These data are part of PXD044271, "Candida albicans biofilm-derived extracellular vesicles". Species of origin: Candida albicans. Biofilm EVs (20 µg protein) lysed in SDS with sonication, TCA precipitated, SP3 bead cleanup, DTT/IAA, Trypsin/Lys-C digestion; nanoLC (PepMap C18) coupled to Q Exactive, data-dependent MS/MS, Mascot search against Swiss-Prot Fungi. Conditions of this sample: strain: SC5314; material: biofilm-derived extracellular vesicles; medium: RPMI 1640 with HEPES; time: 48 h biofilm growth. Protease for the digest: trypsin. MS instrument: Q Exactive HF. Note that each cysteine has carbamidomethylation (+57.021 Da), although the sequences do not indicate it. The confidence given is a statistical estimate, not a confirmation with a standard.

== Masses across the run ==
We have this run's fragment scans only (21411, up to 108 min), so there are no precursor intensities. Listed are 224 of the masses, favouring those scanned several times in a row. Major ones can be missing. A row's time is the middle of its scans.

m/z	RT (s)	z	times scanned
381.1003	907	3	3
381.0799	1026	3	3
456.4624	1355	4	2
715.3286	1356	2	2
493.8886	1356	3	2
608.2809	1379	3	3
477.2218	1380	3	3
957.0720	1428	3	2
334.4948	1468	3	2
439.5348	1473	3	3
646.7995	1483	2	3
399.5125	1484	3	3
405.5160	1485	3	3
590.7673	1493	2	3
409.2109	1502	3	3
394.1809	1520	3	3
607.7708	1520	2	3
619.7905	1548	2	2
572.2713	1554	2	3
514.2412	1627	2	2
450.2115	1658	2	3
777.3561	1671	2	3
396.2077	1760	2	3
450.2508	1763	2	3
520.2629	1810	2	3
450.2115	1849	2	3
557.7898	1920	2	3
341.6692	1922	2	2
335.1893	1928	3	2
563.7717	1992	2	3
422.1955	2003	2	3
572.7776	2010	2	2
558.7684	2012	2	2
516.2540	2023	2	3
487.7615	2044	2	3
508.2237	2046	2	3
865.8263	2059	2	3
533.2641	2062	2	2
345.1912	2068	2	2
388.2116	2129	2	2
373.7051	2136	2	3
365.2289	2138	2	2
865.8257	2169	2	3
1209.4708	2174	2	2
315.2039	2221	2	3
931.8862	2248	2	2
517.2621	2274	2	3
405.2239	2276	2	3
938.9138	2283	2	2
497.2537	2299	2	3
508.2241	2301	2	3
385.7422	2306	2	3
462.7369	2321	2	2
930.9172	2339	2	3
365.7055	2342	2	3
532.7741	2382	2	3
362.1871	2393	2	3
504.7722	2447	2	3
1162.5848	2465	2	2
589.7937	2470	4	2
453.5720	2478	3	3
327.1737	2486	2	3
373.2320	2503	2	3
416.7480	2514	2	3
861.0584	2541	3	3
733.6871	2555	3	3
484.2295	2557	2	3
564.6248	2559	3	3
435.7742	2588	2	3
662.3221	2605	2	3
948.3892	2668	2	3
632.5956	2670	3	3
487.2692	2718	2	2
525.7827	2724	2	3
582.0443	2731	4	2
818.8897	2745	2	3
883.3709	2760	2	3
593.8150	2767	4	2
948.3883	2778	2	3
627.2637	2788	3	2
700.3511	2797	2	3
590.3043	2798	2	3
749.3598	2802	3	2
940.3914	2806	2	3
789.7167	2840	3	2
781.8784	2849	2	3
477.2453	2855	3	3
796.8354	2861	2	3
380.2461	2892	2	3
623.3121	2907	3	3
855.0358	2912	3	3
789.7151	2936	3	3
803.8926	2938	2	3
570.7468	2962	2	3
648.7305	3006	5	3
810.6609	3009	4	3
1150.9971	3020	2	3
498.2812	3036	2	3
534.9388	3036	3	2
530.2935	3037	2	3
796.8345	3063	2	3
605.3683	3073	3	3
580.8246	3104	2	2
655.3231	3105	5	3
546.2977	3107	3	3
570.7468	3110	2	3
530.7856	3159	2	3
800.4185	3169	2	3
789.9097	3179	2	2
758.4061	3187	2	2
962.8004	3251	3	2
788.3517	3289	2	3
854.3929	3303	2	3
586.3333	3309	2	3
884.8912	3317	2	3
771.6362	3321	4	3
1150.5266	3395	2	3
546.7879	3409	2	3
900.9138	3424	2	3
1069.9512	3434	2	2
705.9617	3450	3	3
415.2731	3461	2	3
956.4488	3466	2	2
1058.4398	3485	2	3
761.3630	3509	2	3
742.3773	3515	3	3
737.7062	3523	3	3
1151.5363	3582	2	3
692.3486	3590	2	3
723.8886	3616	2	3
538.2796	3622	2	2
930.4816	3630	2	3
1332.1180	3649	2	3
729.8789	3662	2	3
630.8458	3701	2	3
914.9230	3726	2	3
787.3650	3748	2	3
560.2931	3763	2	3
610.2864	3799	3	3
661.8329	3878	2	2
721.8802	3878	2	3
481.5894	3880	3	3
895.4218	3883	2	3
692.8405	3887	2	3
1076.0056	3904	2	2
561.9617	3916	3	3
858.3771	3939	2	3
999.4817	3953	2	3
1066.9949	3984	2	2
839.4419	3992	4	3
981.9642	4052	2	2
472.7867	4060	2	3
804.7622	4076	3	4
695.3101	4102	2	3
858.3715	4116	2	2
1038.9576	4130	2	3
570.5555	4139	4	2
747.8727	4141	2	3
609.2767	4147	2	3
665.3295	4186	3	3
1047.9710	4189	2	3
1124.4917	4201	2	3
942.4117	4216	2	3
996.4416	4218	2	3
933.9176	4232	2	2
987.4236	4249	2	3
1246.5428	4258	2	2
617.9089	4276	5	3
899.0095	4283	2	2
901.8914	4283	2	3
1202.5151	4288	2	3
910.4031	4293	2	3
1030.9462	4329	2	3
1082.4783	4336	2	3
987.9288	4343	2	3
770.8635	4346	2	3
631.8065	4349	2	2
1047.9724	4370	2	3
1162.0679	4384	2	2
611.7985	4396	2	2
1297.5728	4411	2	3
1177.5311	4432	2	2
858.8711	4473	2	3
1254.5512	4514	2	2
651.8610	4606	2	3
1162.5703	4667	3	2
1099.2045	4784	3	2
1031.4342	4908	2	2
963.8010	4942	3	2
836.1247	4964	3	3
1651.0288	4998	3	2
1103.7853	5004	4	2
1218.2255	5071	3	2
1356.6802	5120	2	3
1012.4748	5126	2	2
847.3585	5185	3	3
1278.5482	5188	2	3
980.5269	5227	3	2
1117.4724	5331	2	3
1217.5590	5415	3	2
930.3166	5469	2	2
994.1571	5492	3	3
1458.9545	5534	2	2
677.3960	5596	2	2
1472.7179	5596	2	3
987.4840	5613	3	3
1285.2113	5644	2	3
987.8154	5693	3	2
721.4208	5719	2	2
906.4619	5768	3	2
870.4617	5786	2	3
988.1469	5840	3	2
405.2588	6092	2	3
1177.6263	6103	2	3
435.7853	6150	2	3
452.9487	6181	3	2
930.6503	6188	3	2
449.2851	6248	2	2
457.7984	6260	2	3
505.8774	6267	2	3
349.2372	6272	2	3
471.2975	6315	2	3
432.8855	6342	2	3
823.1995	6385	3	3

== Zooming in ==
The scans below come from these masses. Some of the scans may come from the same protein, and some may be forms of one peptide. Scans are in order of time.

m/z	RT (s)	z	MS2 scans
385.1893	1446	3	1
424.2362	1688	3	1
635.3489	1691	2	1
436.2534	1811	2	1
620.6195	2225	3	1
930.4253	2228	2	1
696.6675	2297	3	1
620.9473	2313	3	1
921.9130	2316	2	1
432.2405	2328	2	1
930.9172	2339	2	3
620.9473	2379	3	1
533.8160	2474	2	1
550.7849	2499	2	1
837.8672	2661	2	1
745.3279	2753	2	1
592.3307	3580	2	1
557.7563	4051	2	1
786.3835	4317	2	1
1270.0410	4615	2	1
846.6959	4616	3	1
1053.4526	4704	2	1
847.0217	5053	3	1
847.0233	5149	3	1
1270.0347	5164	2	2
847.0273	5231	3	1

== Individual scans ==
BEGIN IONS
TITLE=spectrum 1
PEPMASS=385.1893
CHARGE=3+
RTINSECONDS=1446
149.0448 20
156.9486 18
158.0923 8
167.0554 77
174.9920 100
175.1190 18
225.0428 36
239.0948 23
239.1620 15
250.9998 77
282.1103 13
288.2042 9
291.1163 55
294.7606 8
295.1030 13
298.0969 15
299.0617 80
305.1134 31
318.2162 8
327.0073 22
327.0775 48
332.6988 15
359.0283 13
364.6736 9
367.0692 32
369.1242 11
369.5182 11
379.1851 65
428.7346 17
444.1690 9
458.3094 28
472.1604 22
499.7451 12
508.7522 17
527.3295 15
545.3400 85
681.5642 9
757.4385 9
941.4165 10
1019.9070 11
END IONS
Assignments: {"158.0923": "y1-NH3", "175.1190": "y1", "288.2042": "y2", "298.0969": "b2", "305.1134": "b5++", "332.6988": "y6-H2O++", "379.1851": "precursor-H2O+++", "428.7346": "y8++", "444.1690": "a4", "458.3094": "y4", "472.1604": "b4", "499.7451": "y9-H2O++", "508.7522": "y9++", "527.3295": "y5-H2O", "545.3400": "y5"}
Putative IDs:
* HCSSHSGLIR | 0.99
Protein: Small ribosomal subunit protein uS14 (CAALFM_CR08480CA, A0A1D8PTR4)

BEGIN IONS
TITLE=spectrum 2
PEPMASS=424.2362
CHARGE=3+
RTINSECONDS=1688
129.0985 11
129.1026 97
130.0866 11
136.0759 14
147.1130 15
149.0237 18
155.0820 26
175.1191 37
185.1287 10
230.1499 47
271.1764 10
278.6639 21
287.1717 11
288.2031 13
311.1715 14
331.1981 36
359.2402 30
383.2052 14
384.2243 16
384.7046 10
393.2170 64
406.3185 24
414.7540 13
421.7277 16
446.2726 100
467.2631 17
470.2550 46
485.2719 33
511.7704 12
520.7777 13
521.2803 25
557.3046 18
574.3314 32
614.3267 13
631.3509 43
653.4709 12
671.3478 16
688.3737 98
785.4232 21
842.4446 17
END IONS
Assignments: {"155.0820": "int. PG", "175.1191": "y1", "185.1287": "int. AL", "230.1499": "b2", "271.1764": "y2-NH3", "278.6639": "y5-H2O++", "288.2031": "y2", "311.1715": "b7-H2O++", "331.1981": "b3", "359.2402": "y3", "384.2243": "int. KTPG", "384.7046": "y8-NH3++", "393.2170": "y8++", "421.7277": "y9++", "446.2726": "y4", "467.2631": "b5-H2O", "470.2550": "y10++", "485.2719": "b5", "511.7704": "y11-H2O++", "520.7777": "y11++", "521.2803": "y11++ isotope", "557.3046": "y5-NH3", "574.3314": "y5", "614.3267": "y6-NH3", "631.3509": "y6", "671.3478": "y7-NH3", "688.3737": "y7", "785.4232": "y8", "842.4446": "y9"}
Putative IDs:
* TKTPGPGGQSALR picked at isotope +1 | 0.99
Protein: Small ribosomal subunit protein uS11 (RPS14B, A0A1D8PDT3) (or a close relative)

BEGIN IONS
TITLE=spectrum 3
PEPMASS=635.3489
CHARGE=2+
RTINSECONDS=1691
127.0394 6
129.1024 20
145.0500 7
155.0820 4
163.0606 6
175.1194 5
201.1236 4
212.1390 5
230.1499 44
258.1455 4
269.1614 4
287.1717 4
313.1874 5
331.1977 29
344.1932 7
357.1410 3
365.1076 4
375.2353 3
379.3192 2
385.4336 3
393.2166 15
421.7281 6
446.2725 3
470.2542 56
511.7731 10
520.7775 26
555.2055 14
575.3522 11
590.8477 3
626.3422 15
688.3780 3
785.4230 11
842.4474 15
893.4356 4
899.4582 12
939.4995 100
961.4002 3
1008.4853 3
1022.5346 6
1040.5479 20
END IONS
Assignments: {"155.0820": "int. PG", "175.1194": "y1", "212.1390": "b2-H2O", "230.1499": "b2", "313.1874": "b3-H2O", "331.1977": "b3", "393.2166": "y8++", "421.7281": "y9++", "446.2725": "y4", "470.2542": "y10++", "511.7731": "y11-H2O++", "520.7775": "y11++", "626.3422": "precursor-H2O++", "688.3780": "y7", "785.4230": "y8", "842.4474": "y9", "939.4995": "y10", "1022.5346": "y11-H2O", "1040.5479": "y11"}
Putative IDs:
* TKTPGPGGQSALR | 0.99
Protein: Small ribosomal subunit protein uS11 (RPS14B, A0A1D8PDT3) (or a close relative)

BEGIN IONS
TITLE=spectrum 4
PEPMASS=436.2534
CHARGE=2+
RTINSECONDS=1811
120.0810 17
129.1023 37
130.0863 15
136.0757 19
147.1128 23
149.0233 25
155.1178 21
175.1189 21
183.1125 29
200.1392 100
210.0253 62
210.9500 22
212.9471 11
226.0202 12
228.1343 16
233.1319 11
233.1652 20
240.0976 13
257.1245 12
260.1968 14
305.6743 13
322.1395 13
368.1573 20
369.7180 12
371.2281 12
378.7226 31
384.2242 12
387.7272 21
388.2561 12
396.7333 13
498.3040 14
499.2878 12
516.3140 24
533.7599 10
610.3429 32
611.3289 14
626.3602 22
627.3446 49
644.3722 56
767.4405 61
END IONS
Assignments: {"129.1023": "y1-H2O", "130.0863": "y1-NH3", "147.1128": "y1", "200.1392": "a2", "228.1343": "b2", "260.1968": "y2", "371.2281": "y3-NH3", "388.2561": "y3", "498.3040": "y4-H2O", "499.2878": "y4-NH3", "516.3140": "y4", "627.3446": "y5-NH3", "644.3722": "y5"}
Putative IDs:
* NLQQQIK | 0.99
Protein: Gcf1p (GCF1, Q59QB8)

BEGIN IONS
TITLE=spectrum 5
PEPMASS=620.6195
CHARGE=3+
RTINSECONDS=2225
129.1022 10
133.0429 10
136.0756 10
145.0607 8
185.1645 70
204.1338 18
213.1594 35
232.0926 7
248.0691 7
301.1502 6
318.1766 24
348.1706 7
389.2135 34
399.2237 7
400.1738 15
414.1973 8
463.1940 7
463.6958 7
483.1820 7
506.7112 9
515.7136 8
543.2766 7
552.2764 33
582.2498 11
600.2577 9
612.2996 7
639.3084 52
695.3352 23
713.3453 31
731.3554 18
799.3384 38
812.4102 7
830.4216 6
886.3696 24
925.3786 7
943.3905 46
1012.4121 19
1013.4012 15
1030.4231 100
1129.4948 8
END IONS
Assignments: {"129.1022": "y1-H2O", "133.0429": "C(cam) immonium", "136.0756": "Y immonium", "145.0607": "int. SG", "185.1645": "a2", "204.1338": "y2", "213.1594": "b2", "232.0926": "int. SGS", "248.0691": "int. SC", "301.1502": "y3-NH3", "318.1766": "y3", "389.2135": "y4", "399.2237": "b4", "400.1738": "y7++", "463.1940": "y9-H2O++", "463.6958": "y9-H2O++ isotope", "506.7112": "y10-H2O++", "515.7136": "y10++", "543.2766": "b6", "552.2764": "y5", "612.2996": "b7-H2O", "639.3084": "y6", "713.3453": "b8-H2O", "731.3554": "b8", "799.3384": "y7", "812.4102": "b9-H2O", "830.4216": "b9", "886.3696": "y8", "925.3786": "y9-H2O", "943.3905": "y9", "1012.4121": "y10-H2O", "1013.4012": "y10-NH3", "1030.4231": "y10", "1129.4948": "y11"}
Putative IDs:
* IVGESGSTVSGSCSYANGK | 0.99
Protein: Secreted beta-glucosidase SUN41 (SUN41, Q59NP5)

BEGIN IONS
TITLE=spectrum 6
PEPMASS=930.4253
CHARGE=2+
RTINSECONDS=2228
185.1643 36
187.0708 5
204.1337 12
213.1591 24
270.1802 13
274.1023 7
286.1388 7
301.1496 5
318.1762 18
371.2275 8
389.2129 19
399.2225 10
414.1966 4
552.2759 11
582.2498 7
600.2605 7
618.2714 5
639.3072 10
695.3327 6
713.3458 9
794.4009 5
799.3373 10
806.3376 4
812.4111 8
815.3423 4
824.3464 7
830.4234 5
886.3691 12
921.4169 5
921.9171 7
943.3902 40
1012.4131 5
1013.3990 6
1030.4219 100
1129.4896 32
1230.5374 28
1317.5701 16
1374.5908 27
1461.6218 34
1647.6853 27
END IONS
The same neutral mass as scan 5, at another charge and at about the same time. The peaks in common include scan 5's y4, y5, y6, y7, y8, y9, y10 and y11.
Assignments: {"185.1643": "a2", "187.0708": "int. GE", "204.1337": "y2", "213.1591": "b2", "270.1802": "b3", "274.1023": "int. GES", "286.1388": "int. VGE", "301.1496": "y3-NH3", "318.1762": "y3", "371.2275": "a4", "389.2129": "y4", "399.2225": "b4", "552.2759": "y5", "639.3072": "y6", "713.3458": "b8-H2O", "799.3373": "y7", "812.4111": "b9-H2O", "815.3423": "y17-H2O++", "824.3464": "y17++", "830.4234": "b9", "886.3691": "y8", "921.4169": "precursor-H2O++", "921.9171": "precursor-NH3++", "943.3902": "y9", "1012.4131": "y10-H2O", "1013.3990": "y10-NH3", "1030.4219": "y10", "1129.4896": "y11", "1230.5374": "y12", "1317.5701": "y13", "1374.5908": "y14", "1461.6218": "y15", "1647.6853": "y17"}
Putative IDs:
* IVGESGSTVSGSCSYANGK | 0.99
Protein: Secreted beta-glucosidase SUN41 (SUN41, Q59NP5)

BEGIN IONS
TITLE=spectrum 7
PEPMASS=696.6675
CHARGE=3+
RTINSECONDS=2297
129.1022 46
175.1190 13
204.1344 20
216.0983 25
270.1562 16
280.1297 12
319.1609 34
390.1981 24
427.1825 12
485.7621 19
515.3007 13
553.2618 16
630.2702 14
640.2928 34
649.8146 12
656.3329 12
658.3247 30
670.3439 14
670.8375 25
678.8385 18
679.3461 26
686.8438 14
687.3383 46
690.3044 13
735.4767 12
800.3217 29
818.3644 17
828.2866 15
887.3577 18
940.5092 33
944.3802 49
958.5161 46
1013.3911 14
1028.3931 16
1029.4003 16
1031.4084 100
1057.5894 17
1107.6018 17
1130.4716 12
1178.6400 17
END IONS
Assignments: {"129.1022": "y1-H2O", "204.1344": "y2", "319.1609": "y3", "390.1981": "y4", "553.2618": "y5", "640.2928": "y6", "800.3217": "y7", "887.3577": "y8", "940.5092": "b10-H2O", "944.3802": "y9", "958.5161": "b10", "1013.3911": "y10-H2O", "1031.4084": "y10", "1057.5894": "b11", "1130.4716": "y11"}
Putative IDs:
* VKIVGESGSTVSGSCSYAN[+0.9840]GK | 0.98
Protein: Secreted beta-glucosidase SUN41 (SUN41, Q59NP5)

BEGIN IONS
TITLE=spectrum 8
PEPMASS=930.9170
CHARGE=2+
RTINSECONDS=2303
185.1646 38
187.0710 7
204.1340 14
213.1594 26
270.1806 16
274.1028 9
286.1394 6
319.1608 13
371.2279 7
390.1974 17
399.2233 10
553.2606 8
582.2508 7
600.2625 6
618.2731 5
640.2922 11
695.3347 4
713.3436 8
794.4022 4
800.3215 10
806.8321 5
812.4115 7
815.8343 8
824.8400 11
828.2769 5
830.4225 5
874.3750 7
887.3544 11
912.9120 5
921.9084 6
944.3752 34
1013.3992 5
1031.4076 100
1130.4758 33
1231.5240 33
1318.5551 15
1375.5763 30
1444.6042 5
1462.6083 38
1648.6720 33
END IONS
Compared with scan 5, the neutral mass is about 0.98 Da heavier. The peaks in common include scan 5's b2, b4, b9 and y2. Moved by the same mass: that scan's y3 to 319.1608, y4 to 390.1974, y5 to 553.2606, y6 to 640.2922, y7 to 800.3215.
Assignments: {"185.1646": "a2", "187.0710": "int. GE", "204.1340": "y2", "213.1594": "b2", "270.1806": "b3", "274.1028": "int. GES", "286.1394": "int. VGE", "319.1608": "y3", "371.2279": "a4", "390.1974": "y4", "399.2233": "b4", "553.2606": "y5", "640.2922": "y6", "713.3436": "b8-H2O", "800.3215": "y7", "812.4115": "b9-H2O", "815.8343": "y17-H2O++", "824.8400": "y17++", "830.4225": "b9", "874.3750": "y18++", "887.3544": "y8", "921.9084": "precursor-H2O++", "944.3752": "y9", "1013.3992": "y10-H2O", "1031.4076": "y10", "1130.4758": "y11", "1231.5240": "y12", "1318.5551": "y13", "1375.5763": "y14", "1444.6042": "y15-H2O", "1462.6083": "y15", "1648.6720": "y17"}
Putative IDs:
* IVGESGSTVSGSCSYAN[+0.9840]GK | 0.99
Protein: Secreted beta-glucosidase SUN41 (SUN41, Q59NP5)

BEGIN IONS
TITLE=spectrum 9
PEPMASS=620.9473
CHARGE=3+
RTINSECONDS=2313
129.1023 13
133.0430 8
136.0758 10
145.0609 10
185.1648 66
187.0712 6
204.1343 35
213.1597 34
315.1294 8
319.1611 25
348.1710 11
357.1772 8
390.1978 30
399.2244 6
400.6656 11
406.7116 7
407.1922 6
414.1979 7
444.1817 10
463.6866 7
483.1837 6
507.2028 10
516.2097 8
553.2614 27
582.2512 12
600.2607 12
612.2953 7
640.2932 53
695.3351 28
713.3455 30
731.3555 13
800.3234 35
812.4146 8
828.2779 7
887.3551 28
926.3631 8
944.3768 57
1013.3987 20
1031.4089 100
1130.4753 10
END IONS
The same neutral mass as scan 8, at another charge and at about the same time. Recurring here: that scan's y4, y5, y6, y7, y8, y9, y10 and y11.
Assignments: {"129.1023": "y1-H2O", "133.0430": "C(cam) immonium", "136.0758": "Y immonium", "145.0609": "int. SG", "185.1648": "a2", "187.0712": "int. GE", "204.1343": "y2", "213.1597": "b2", "319.1611": "y3", "390.1978": "y4", "399.2244": "b4", "400.6656": "y7++", "444.1817": "y8++", "463.6866": "y9-H2O++", "507.2028": "y10-H2O++", "516.2097": "y10++", "553.2614": "y5", "612.2953": "b7-H2O", "640.2932": "y6", "713.3455": "b8-H2O", "731.3555": "b8", "800.3234": "y7", "812.4146": "b9-H2O", "887.3551": "y8", "926.3631": "y9-H2O", "944.3768": "y9", "1013.3987": "y10-H2O", "1031.4089": "y10", "1130.4753": "y11"}
Putative IDs:
* IVGESGSTVSGSCSYAN[+0.9840]GK | 0.99
Protein: Secreted beta-glucosidase SUN41 (SUN41, Q59NP5)

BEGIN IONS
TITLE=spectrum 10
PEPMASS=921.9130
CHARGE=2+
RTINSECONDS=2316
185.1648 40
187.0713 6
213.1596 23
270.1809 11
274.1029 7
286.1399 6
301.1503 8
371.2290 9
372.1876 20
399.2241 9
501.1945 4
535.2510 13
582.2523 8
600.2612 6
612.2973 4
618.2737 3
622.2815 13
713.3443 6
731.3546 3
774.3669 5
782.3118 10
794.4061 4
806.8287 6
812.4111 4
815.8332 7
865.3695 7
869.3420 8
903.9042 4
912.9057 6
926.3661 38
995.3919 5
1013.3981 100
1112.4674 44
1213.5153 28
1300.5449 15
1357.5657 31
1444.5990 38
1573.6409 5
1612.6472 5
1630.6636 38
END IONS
Relative to scan 6, this peptide measures about 17.02 Da lighter. Recurring here: that scan's b2, b3 and b4. Moved by the same mass: that scan's y3 to 301.1503, y4 to 372.1876, y5 to 535.2510, y6 to 622.2815, y7 to 782.3118.
Assignments: {"185.1648": "a2", "187.0713": "int. GE", "213.1596": "b2", "270.1809": "b3", "274.1029": "int. GES", "286.1399": "int. VGE", "301.1503": "y3", "371.2290": "a4", "372.1876": "y4", "399.2241": "b4", "535.2510": "y5", "612.2973": "b7-H2O", "622.2815": "y6", "713.3443": "b8-H2O", "731.3546": "b8", "782.3118": "y7", "806.8287": "y17-H2O++", "812.4111": "b9-H2O", "815.8332": "y17++", "865.3695": "y18++", "869.3420": "y8", "912.9057": "precursor-H2O++", "926.3661": "y9", "995.3919": "y10-H2O", "1013.3981": "y10", "1112.4674": "y11", "1213.5153": "y12", "1300.5449": "y13", "1357.5657": "y14", "1444.5990": "y15", "1573.6409": "y16", "1612.6472": "y17-H2O", "1630.6636": "y17"}
Putative IDs:
* IVGESGSTVSGSCSYAN[-17.0265]GK | 0.75
Protein: Secreted beta-glucosidase SUN41 (SUN41, Q59NP5), if the peptide is right

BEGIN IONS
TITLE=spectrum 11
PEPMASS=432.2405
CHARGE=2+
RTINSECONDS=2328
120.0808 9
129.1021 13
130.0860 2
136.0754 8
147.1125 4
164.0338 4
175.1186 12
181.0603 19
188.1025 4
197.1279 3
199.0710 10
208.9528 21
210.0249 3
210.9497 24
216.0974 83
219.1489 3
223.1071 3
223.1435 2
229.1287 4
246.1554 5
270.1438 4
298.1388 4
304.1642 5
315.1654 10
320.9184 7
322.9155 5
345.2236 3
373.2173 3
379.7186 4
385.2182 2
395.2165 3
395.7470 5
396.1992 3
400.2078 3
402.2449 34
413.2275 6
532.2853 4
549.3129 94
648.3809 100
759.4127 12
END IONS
Assignments: {"120.0808": "F immonium", "175.1186": "y1", "188.1025": "a2", "199.0710": "b2-NH3", "216.0974": "b2", "229.1287": "y2-NH3", "246.1554": "y2", "298.1388": "b3-NH3", "304.1642": "int. VFG", "315.1654": "b3", "345.2236": "y3", "385.2182": "y4-NH3", "402.2449": "y4", "532.2853": "y5-NH3", "549.3129": "y5", "648.3809": "y6", "759.4127": "y7-NH3"}
Putative IDs:
* SQVFGVAR | 0.99
Protein: Small ribosomal subunit protein uS11 (RPS14B, A0A1D8PDT3) (or a close relative)

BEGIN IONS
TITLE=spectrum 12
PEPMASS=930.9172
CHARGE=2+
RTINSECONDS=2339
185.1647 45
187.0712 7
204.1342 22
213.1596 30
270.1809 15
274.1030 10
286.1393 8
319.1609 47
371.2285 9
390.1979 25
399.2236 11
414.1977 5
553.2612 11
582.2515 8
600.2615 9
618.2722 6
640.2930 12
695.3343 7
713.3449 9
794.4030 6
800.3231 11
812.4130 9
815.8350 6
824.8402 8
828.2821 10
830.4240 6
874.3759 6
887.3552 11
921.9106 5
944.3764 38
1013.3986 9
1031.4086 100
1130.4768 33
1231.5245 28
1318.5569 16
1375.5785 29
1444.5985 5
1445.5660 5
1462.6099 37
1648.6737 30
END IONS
The same neutral mass as scan 9, at another charge and at about the same time. Recurring here: scan 9's y4, y5, y6, y7, y8, y9, y10 and y11.
Assignments: {"185.1647": "a2", "187.0712": "int. GE", "204.1342": "y2", "213.1596": "b2", "270.1809": "b3", "274.1030": "int. GES", "286.1393": "int. VGE", "319.1609": "y3", "371.2285": "a4", "390.1979": "y4", "399.2236": "b4", "553.2612": "y5", "640.2930": "y6", "713.3449": "b8-H2O", "800.3231": "y7", "812.4130": "b9-H2O", "815.8350": "y17-H2O++", "824.8402": "y17++", "830.4240": "b9", "874.3759": "y18++", "887.3552": "y8", "921.9106": "precursor-H2O++", "944.3764": "y9", "1013.3986": "y10-H2O", "1031.4086": "y10", "1130.4768": "y11", "1231.5245": "y12", "1318.5569": "y13", "1375.5785": "y14", "1444.5985": "y15-H2O", "1462.6099": "y15", "1648.6737": "y17"}
Putative IDs:
* IVGESGSTVSGSCSYAN[+0.9840]GK | 0.99
Protein: Secreted beta-glucosidase SUN41 (SUN41, Q59NP5)

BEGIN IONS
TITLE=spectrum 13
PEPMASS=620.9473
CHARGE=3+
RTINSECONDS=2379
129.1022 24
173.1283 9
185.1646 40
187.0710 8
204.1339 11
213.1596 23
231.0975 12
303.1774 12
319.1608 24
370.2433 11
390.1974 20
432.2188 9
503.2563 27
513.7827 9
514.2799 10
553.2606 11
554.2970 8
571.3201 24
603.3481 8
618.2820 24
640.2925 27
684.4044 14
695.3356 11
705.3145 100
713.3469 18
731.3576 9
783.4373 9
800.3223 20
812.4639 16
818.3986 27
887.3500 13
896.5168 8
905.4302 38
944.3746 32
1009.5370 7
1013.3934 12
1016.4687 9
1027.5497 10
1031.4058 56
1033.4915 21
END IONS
The same precursor as scan 9. Recurring here: scan 9's y3, y4, y5, y6, y7, y8, y9 and y10.
Assignments: {"129.1022": "y1-H2O", "185.1646": "a2", "187.0710": "int. GE", "204.1339": "y2", "213.1596": "b2", "319.1608": "y3", "390.1974": "y4", "553.2606": "y5", "640.2925": "y6", "713.3469": "b8-H2O", "731.3576": "b8", "800.3223": "y7", "887.3500": "y8", "944.3746": "y9", "1013.3934": "y10-H2O", "1031.4058": "y10"}
Putative IDs:
* IVGESGSTVSGSCSYAN[+0.9840]GK | 0.99
Protein: Secreted beta-glucosidase SUN41 (SUN41, Q59NP5)

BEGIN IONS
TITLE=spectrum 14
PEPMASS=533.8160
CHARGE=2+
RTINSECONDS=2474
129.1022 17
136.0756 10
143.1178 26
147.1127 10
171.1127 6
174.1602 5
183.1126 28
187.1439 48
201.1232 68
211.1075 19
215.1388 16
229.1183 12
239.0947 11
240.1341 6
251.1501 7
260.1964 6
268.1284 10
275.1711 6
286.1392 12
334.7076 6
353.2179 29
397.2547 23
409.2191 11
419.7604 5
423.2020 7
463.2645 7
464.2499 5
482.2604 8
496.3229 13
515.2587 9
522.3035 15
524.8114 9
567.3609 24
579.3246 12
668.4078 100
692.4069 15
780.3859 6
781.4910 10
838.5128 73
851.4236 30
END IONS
Assignments: {"129.1022": "y1-H2O", "143.1178": "int. GI-CO", "147.1127": "y1", "171.1127": "int. GI", "187.1439": "int. IT-CO", "201.1232": "a2", "211.1075": "b2-H2O", "215.1388": "int. IT", "229.1183": "b2", "251.1501": "int. HI", "260.1964": "y2", "268.1284": "b3-H2O", "286.1392": "b3", "334.7076": "y6++", "397.2547": "y3", "409.2191": "int. TAVH", "419.7604": "y8++", "482.2604": "b5-H2O", "496.3229": "y4", "524.8114": "precursor-H2O++", "567.3609": "y5", "668.4078": "y6", "781.4910": "y7", "838.5128": "y8"}
Putative IDs:
* EVGITAVHIK | 0.99
Protein: Small ribosomal subunit protein uS11 (RPS14B, A0A1D8PDT3) (or a close relative)

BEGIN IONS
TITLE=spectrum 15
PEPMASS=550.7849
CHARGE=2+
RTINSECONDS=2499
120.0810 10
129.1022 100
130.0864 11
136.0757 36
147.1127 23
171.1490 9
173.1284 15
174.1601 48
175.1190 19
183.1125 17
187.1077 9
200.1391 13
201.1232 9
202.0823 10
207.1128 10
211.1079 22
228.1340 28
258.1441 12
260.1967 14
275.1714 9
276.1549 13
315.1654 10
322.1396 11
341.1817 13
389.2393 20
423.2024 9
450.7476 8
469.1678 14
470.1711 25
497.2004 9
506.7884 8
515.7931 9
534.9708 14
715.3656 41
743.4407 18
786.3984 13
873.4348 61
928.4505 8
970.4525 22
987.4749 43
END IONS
Assignments: {"129.1022": "y1-H2O", "130.0864": "y1-NH3", "136.0757": "Y immonium", "147.1127": "y1", "200.1391": "a2", "202.0823": "int. NS", "211.1079": "b2-NH3", "228.1340": "b2", "258.1441": "y2-H2O", "276.1549": "y2", "315.1654": "b3", "322.1396": "int. SAY", "389.2393": "y3", "715.3656": "y5", "786.3984": "y6", "873.4348": "y7", "970.4525": "y8-NH3", "987.4749": "y8"}
Putative IDs:
* INSAYYLEK | 0.99
Protein: Proteasome regulatory particle lid subunit (RPN9, A0A1D8PGA6)

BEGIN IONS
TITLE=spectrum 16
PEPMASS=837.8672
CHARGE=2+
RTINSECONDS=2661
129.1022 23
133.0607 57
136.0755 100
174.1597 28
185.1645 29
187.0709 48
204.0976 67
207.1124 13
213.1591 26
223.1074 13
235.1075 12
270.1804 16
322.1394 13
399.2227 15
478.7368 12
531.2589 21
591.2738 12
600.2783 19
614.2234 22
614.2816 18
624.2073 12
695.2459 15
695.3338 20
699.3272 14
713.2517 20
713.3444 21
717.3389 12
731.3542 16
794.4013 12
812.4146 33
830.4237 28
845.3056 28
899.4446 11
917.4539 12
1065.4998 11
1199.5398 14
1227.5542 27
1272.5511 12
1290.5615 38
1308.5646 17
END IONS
Against scan 6, this peptide measures about 185.12 Da lighter. The peaks in common include that scan's b2, b3, b4 and b9. Shifted by that mass: that scan's y3 to 133.0607 (y1 here), y4 to 204.0976 (y2 here), y7 to 614.2234 (y5 here), y10 to 845.3056 (y8 here).
Assignments: {"133.0607": "y1", "136.0755": "Y immonium", "185.1645": "a2", "187.0709": "y2-NH3", "204.0976": "y2", "207.1124": "int. YA-CO", "213.1591": "b2", "235.1075": "int. YA", "270.1804": "b3", "322.1394": "int. SYA", "399.2227": "b4", "614.2234": "y5", "713.3444": "b8-H2O", "731.3542": "b8", "812.4146": "b9-H2O", "830.4237": "b9", "845.3056": "y8", "899.4446": "b10-H2O", "917.4539": "b10", "1290.5615": "b14-H2O", "1308.5646": "b14"}
Putative IDs:
* IVGESGSTVSGSCSYAN | 0.99
Protein: Secreted beta-glucosidase SUN41 (SUN41, Q59NP5)

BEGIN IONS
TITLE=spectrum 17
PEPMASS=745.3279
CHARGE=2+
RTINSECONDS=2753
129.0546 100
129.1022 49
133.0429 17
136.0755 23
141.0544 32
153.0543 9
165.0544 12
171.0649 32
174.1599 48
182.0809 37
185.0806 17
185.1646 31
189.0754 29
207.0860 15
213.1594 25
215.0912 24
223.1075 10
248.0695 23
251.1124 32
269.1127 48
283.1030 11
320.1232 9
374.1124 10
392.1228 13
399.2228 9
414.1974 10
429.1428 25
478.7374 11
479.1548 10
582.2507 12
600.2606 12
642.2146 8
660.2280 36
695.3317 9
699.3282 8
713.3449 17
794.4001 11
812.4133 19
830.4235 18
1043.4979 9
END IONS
Relative to scan 16, the neutral mass is about 185.08 Da lighter. Recurring here: that scan's b2, b4 and b9. Shifted by that mass: that scan's y5 to 429.1428 (y3 here), y8 to 660.2280 (y6 here).
Assignments: {"133.0429": "C(cam) immonium", "136.0755": "Y immonium", "182.0809": "y1", "185.1646": "a2", "213.1594": "b2", "269.1127": "y2", "392.1228": "int. SGSC", "399.2228": "b4", "429.1428": "y3", "642.2146": "y6-H2O", "660.2280": "y6", "713.3449": "b8-H2O", "812.4133": "b9-H2O", "830.4235": "b9", "1043.4979": "b12-H2O"}
Putative IDs:
* IVGESGSTVSGSCSY | 0.90
Protein: Secreted beta-glucosidase SUN41 (SUN41, Q59NP5)

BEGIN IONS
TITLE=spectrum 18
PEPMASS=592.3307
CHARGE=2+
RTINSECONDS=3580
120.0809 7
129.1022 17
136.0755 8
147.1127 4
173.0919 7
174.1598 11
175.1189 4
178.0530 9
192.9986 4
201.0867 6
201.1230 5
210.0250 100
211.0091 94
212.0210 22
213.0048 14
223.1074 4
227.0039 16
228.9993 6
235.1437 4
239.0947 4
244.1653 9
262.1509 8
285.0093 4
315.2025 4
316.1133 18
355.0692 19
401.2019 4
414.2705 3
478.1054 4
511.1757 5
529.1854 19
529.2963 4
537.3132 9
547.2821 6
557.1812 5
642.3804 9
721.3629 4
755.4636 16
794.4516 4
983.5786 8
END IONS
Assignments: {"129.1022": "y1-H2O", "147.1127": "y1", "173.0919": "a2", "201.0867": "b2", "244.1653": "y2", "315.2025": "y3", "316.1133": "b3", "414.2705": "y4", "529.2963": "y5", "642.3804": "y6", "755.4636": "y7", "983.5786": "y9"}
Putative IDs:
* AEDILIDVAPK | 0.99
Protein: Proteasome regulatory particle lid subunit (RPN9, A0A1D8PGA6)

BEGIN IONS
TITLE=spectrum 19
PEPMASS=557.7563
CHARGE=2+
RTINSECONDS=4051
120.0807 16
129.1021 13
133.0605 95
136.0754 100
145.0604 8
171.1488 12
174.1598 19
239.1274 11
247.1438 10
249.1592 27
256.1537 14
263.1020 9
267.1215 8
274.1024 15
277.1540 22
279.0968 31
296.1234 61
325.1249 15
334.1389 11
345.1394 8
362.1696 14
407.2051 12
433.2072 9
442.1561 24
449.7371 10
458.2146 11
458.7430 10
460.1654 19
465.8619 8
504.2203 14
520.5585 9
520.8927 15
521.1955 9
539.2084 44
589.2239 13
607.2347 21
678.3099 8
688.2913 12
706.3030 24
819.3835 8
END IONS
Assignments: {"120.0807": "F immonium", "133.0605": "y1", "136.0754": "Y immonium", "145.0604": "b2", "247.1438": "int. FV", "249.1592": "int. LY-CO", "263.1020": "int. DF", "274.1024": "b3", "277.1540": "int. LY", "279.0968": "y2-NH3", "296.1234": "y2", "334.1389": "int. ADF", "345.1394": "b4", "362.1696": "int. DFV", "433.2072": "int. ADFV", "442.1561": "b5-H2O", "460.1654": "b5", "589.2239": "b6-H2O", "607.2347": "b6", "678.3099": "a7", "688.2913": "b7-H2O", "706.3030": "b7", "819.3835": "b8"}
Putative IDs:
* SGEADFVLYN | 0.99
Protein: Secreted beta-glucosidase SUN41 (SUN41, Q59NP5)

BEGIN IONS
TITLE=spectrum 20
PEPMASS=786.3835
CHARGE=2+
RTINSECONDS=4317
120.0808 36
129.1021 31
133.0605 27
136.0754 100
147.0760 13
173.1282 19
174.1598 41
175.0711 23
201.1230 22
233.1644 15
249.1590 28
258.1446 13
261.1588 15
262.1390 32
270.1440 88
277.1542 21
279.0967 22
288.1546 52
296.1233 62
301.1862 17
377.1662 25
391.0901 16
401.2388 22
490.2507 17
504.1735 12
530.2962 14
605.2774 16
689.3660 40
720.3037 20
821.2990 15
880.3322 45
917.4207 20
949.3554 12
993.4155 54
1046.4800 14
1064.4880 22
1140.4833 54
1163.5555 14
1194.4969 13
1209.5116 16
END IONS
Compared with scan 19, this peptide measures about 457.25 Da heavier. Shared peaks include that scan's y1 and y2. Shifted by that mass: scan 19's b5 to 917.4207 (b10 here), b6 to 1064.4880 (b11 here), b7 to 1163.5555 (b12 here).
Assignments: {"120.0808": "F immonium", "133.0605": "y1", "136.0754": "Y immonium", "173.1282": "a2", "201.1230": "b2", "258.1446": "b3", "270.1440": "int. VTS-H2O", "279.0967": "y2-NH3", "288.1546": "int. VTS", "296.1233": "y2", "917.4207": "b10", "1046.4800": "b11-H2O", "1064.4880": "b11", "1163.5555": "b12"}
Putative IDs:
* TVGVTSGEADFVLYN | 0.99
Protein: Secreted beta-glucosidase SUN41 (SUN41, Q59NP5)

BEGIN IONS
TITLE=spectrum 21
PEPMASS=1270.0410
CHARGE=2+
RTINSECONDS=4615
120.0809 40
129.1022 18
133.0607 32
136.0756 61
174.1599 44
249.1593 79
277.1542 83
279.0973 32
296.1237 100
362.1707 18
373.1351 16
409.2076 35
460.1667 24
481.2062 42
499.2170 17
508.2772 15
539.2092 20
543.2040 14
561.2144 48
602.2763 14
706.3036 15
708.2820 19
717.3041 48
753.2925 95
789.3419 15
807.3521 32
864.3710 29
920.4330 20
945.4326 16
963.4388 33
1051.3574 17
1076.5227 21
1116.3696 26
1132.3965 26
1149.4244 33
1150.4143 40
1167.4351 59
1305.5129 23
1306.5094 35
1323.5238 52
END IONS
Assignments: {"120.0809": "F immonium", "133.0607": "y1", "136.0756": "Y immonium", "249.1593": "int. LY-CO", "277.1542": "int. LY", "279.0973": "y2-NH3", "296.1237": "y2", "362.1707": "int. DFV", "373.1351": "int. GEAD", "409.2076": "y3", "508.2772": "y4", "1149.4244": "b11-H2O", "1150.4143": "b11-NH3", "1167.4351": "b11", "1305.5129": "b13-H2O", "1306.5094": "b13-NH3", "1323.5238": "b13"}
Putative IDs:
* FNGNSDDGCTVGVTSGEADFVLYN picked at isotope +1 | 0.90
Protein: Secreted beta-glucosidase SUN41 (SUN41, Q59NP5)

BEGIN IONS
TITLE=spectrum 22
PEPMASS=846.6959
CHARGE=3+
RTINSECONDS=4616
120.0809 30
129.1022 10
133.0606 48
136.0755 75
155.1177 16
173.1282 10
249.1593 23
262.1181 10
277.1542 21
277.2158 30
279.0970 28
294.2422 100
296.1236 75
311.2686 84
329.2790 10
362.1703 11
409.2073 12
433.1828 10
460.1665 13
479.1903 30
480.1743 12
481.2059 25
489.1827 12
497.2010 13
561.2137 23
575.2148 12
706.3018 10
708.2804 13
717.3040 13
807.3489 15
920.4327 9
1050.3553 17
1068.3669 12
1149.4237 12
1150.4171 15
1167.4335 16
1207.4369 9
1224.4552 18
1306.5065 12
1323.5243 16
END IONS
Against scan 20, this peptide measures about 966.31 Da heavier. Recurring here: that scan's y1 and y2. Moved by the same mass: scan 20's b2 to 1167.4335 (b11 here), b3 to 1224.4552 (b12 here).
Assignments: {"120.0809": "F immonium", "133.0606": "y1", "136.0755": "Y immonium", "249.1593": "int. LY-CO", "262.1181": "b2", "277.1542": "int. LY", "279.0970": "y2-NH3", "296.1236": "y2", "362.1703": "int. DFV", "409.2073": "y3", "433.1828": "b4", "1050.3553": "b10-H2O", "1068.3669": "b10", "1149.4237": "b11-H2O", "1150.4171": "b11-NH3", "1167.4335": "b11", "1207.4369": "b12-NH3", "1224.4552": "b12", "1306.5065": "b13-NH3", "1323.5243": "b13"}
Putative IDs:
* FNGNSDDGCTVGVTSGEADFVLYN | 0.90
Protein: Secreted beta-glucosidase SUN41 (SUN41, Q59NP5)

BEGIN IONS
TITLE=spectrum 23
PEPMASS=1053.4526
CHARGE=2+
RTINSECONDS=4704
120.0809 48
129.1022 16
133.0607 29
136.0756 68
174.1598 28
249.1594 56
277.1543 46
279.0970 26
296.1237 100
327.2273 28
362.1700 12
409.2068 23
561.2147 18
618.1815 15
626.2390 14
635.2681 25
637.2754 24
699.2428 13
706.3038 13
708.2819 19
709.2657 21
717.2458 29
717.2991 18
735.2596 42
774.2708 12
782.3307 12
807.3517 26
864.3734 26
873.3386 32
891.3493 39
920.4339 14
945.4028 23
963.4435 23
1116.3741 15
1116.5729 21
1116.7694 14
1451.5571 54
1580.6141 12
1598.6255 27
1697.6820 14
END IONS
Relative to scan 22, the neutral mass is about 432.18 Da lighter. The peaks in common include scan 22's y1, y2 and y3. Shifted by that mass: scan 22's b11 to 735.2596 (b7 here), b13 to 891.3493 (b9 here).
Assignments: {"120.0809": "F immonium", "133.0607": "y1", "136.0756": "Y immonium", "249.1594": "int. LY-CO", "277.1543": "int. LY", "279.0970": "y2-NH3", "296.1237": "y2", "362.1700": "int. DFV", "409.2068": "y3", "618.1815": "b6-H2O", "717.2458": "b7-H2O", "735.2596": "b7", "774.2708": "b8-H2O", "873.3386": "b9-H2O", "891.3493": "b9", "1451.5571": "b15", "1580.6141": "b16-H2O", "1598.6255": "b16", "1697.6820": "b17"}
Putative IDs:
* SDDGCTVGVTSGEADFVLYN | 0.90
Protein: Secreted beta-glucosidase SUN41 (SUN41, Q59NP5)

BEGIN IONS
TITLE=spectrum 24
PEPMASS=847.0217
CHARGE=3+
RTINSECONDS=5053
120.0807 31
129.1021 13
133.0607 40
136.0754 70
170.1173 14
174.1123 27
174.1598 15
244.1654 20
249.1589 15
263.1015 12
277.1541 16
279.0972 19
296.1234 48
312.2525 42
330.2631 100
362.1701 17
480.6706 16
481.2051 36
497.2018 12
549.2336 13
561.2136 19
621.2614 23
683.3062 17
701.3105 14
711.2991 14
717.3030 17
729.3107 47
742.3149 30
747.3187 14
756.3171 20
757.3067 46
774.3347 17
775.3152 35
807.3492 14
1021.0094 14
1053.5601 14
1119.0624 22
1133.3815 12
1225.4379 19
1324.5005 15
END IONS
Against scan 22, this peptide measures about 0.98 Da heavier. Shared peaks include that scan's y1 and y2. Moved by the same mass: that scan's b2 to 263.1015, b12 to 1225.4379, b13 to 1324.5005.
Assignments: {"120.0807": "F immonium", "133.0607": "y1", "136.0754": "Y immonium", "263.1015": "b2", "279.0972": "y2-NH3", "296.1234": "y2", "362.1701": "int. DFV", "1225.4379": "b12", "1324.5005": "b13"}
Putative IDs:
* FN[+0.9840]GNSDDGCTVGVTSGEADFVLYN | 0.55
Protein: Secreted beta-glucosidase SUN41 (SUN41, Q59NP5), if the peptide is right

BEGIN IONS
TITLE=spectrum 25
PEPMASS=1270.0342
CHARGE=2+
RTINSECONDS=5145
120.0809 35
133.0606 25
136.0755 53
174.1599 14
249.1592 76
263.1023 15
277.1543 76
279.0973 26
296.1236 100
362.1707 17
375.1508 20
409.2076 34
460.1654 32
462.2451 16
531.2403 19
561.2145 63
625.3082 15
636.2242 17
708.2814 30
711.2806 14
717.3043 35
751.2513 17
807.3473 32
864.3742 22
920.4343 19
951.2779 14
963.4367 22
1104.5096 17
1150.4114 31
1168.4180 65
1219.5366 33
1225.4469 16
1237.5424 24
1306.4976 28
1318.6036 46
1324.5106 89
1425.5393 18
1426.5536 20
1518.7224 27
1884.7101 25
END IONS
Against scan 22, this peptide measures about 0.99 Da heavier. Recurring here: that scan's y1, y2 and y3. Shifted by that mass: scan 22's b2 to 263.1023, b11 to 1168.4180, b12 to 1225.4469, b13 to 1324.5106.
Assignments: {"120.0809": "F immonium", "133.0606": "y1", "136.0755": "Y immonium", "249.1592": "int. LY-CO", "263.1023": "b2", "277.1543": "int. LY", "279.0973": "y2-NH3", "296.1236": "y2", "362.1707": "int. DFV", "375.1508": "int. TSGE", "409.2076": "y3", "636.2242": "b6", "751.2513": "b7", "951.2779": "b9-NH3", "1150.4114": "b11-H2O", "1168.4180": "b11", "1225.4469": "b12", "1306.4976": "b13-H2O", "1324.5106": "b13", "1884.7101": "b19"}
Putative IDs:
* FN[+0.9840]GNSDDGCTVGVTSGEADFVLYN | 0.80
Protein: Secreted beta-glucosidase SUN41 (SUN41, Q59NP5), if the peptide is right

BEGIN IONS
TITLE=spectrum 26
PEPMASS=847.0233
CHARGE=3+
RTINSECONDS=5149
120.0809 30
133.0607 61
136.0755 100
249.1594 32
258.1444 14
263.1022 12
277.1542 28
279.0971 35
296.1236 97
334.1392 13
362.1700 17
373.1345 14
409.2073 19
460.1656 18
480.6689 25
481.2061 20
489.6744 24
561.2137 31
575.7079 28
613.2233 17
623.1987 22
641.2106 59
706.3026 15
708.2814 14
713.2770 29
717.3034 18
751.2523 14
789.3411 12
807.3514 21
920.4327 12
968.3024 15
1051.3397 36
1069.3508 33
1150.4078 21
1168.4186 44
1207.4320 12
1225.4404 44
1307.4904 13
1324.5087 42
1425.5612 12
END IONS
Relative to scan 22, this peptide measures about 0.98 Da heavier. Recurring here: that scan's y1, y2 and y3. Shifted by that mass: scan 22's b2 to 263.1022, b10 to 1069.3508, b11 to 1168.4186, b12 to 1225.4404, b13 to 1324.5087.
Assignments: {"120.0809": "F immonium", "133.0607": "y1", "136.0755": "Y immonium", "249.1594": "int. LY-CO", "258.1444": "int. TVG", "263.1022": "b2", "277.1542": "int. LY", "279.0971": "y2-NH3", "296.1236": "y2", "334.1392": "int. ADF", "362.1700": "int. DFV", "373.1345": "int. GEAD", "409.2073": "y3", "751.2523": "b7", "968.3024": "b9", "1051.3397": "b10-H2O", "1069.3508": "b10", "1150.4078": "b11-H2O", "1168.4186": "b11", "1207.4320": "b12-H2O", "1225.4404": "b12", "1307.4904": "b13-NH3", "1324.5087": "b13", "1425.5612": "b14"}
Putative IDs:
* FN[+0.9840]GNSDDGCTVGVTSGEADFVLYN | 0.85
Protein: Secreted beta-glucosidase SUN41 (SUN41, Q59NP5)

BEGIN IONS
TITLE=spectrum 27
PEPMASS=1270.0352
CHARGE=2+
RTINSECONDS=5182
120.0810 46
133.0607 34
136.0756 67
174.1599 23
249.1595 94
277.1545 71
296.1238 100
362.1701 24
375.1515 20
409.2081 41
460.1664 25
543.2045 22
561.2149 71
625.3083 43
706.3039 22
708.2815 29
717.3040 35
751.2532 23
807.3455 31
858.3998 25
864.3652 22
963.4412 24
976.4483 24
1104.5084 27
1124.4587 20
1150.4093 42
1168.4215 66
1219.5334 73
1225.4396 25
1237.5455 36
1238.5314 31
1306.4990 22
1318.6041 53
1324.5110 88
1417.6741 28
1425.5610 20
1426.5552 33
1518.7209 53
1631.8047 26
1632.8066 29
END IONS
Same neutral mass as scan 26, in a different charge state. Shared peaks include scan 26's b7, b11, b12, b13, b14, y1, y2 and y3.
Assignments: {"120.0810": "F immonium", "133.0607": "y1", "136.0756": "Y immonium", "296.1238": "y2", "362.1701": "int. DFV", "375.1515": "int. TSGE", "409.2081": "y3", "751.2532": "b7", "1150.4093": "b11-H2O", "1168.4215": "b11", "1225.4396": "b12", "1306.4990": "b13-H2O", "1324.5110": "b13", "1425.5610": "b14", "1426.5552": "b14 isotope"}
Putative IDs:
* FN[+0.9840]GNSDDGCTVGVTSGEADFVLYN | 0.70
* FNGN[+0.9840]SDDGCTVGVTSGEADFVLYN | 0.15
Same sequence; the site is what is uncertain.
Protein: Secreted beta-glucosidase SUN41 (SUN41, Q59NP5), if the peptide is right

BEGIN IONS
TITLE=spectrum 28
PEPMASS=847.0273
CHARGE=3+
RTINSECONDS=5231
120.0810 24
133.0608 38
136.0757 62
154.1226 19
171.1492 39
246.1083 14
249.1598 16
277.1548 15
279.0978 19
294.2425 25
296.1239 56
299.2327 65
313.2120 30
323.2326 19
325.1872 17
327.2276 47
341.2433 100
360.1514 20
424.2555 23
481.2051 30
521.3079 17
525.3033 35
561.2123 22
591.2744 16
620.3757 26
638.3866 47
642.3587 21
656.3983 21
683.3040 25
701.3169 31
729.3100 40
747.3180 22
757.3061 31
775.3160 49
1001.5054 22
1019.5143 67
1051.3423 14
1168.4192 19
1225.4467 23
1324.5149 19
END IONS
Same precursor as scan 26. Shared peaks include that scan's b11, b12, b13, y1 and y2.
Assignments: {"120.0810": "F immonium", "133.0608": "y1", "136.0757": "Y immonium", "246.1083": "int. TSG", "279.0978": "y2-NH3", "296.1239": "y2", "1051.3423": "b10-H2O", "1168.4192": "b11", "1225.4467": "b12", "1324.5149": "b13"}
Putative IDs:
* FN[+0.9840]GNSDDGCTVGVTSGEADFVLYN | 0.50
* FNGN[+0.9840]SDDGCTVGVTSGEADFVLYN | 0.10
Same sequence; the site is what is uncertain.
Protein: Secreted beta-glucosidase SUN41 (SUN41, Q59NP5), if the peptide is right

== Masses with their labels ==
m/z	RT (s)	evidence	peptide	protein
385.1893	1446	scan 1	HCSSHSGLIR	CAALFM_CR08480CA
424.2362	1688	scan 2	TKTPGPGGQSALR picked at isotope +1	RPS14B (or a close relative)
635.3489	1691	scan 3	TKTPGPGGQSALR	RPS14B (or a close relative)
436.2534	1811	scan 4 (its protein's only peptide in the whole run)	NLQQQIK	GCF1 (rests on one peptide)
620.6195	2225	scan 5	IVGESGSTVSGSCSYANGK	SUN41
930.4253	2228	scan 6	IVGESGSTVSGSCSYANGK	SUN41
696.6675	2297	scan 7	VKIVGESGSTVSGSCSYAN[+0.9840]GK	SUN41
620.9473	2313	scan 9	IVGESGSTVSGSCSYAN[+0.9840]GK	SUN41
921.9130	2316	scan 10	IVGESGSTVSGSCSYAN[-17.0265]GK (uncertain)	SUN41, if the peptide is right
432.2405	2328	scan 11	SQVFGVAR	RPS14B (or a close relative)
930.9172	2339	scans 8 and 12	IVGESGSTVSGSCSYAN[+0.9840]GK	SUN41
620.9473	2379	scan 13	IVGESGSTVSGSCSYAN[+0.9840]GK	SUN41
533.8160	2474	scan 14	EVGITAVHIK	RPS14B (or a close relative)
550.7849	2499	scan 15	INSAYYLEK	RPN9
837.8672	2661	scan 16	IVGESGSTVSGSCSYAN	SUN41
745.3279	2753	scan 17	IVGESGSTVSGSCSY	SUN41
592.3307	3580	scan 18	AEDILIDVAPK	RPN9
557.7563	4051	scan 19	SGEADFVLYN	SUN41
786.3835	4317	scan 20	TVGVTSGEADFVLYN	SUN41
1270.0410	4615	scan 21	FNGNSDDGCTVGVTSGEADFVLYN picked at isotope +1	SUN41
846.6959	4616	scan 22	FNGNSDDGCTVGVTSGEADFVLYN	SUN41
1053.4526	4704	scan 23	SDDGCTVGVTSGEADFVLYN	SUN41
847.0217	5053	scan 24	FN[+0.9840]GNSDDGCTVGVTSGEADFVLYN (uncertain)	SUN41, if the peptide is right
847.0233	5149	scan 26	FN[+0.9840]GNSDDGCTVGVTSGEADFVLYN	SUN41
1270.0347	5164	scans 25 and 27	FN[+0.9840]GNSDDGCTVGVTSGEADFVLYN (uncertain)	SUN41, if the peptide is right
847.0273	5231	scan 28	FN[+0.9840]GNSDDGCTVGVTSGEADFVLYN (uncertain)	SUN41, if the peptide is right

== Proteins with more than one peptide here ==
- Scans 2, 3, 11 and 14: 3 peptides of Small ribosomal subunit protein uS11 (RPS14B, A0A1D8PDT3). These scans cover residues 6-13, 68-77 and 86-98 of its 132 residues. Each could also come from a close relative.
- Scans 5, 6, 7, 8, 9, 12, 13, 16, 17, 19, 20, 21, 22, 23 and 26: 8 peptides of Secreted beta-glucosidase SUN41 (SUN41, Q59NP5). These scans cover residues 374-418 of its 418 residues. Scans 10, 24, 25, 27 and 28 may belong here too.
- Scans 15 and 18: 2 peptides of Proteasome regulatory particle lid subunit (RPN9, A0A1D8PGA6). These scans cover residues 173-183 and 195-203 of its 413 residues.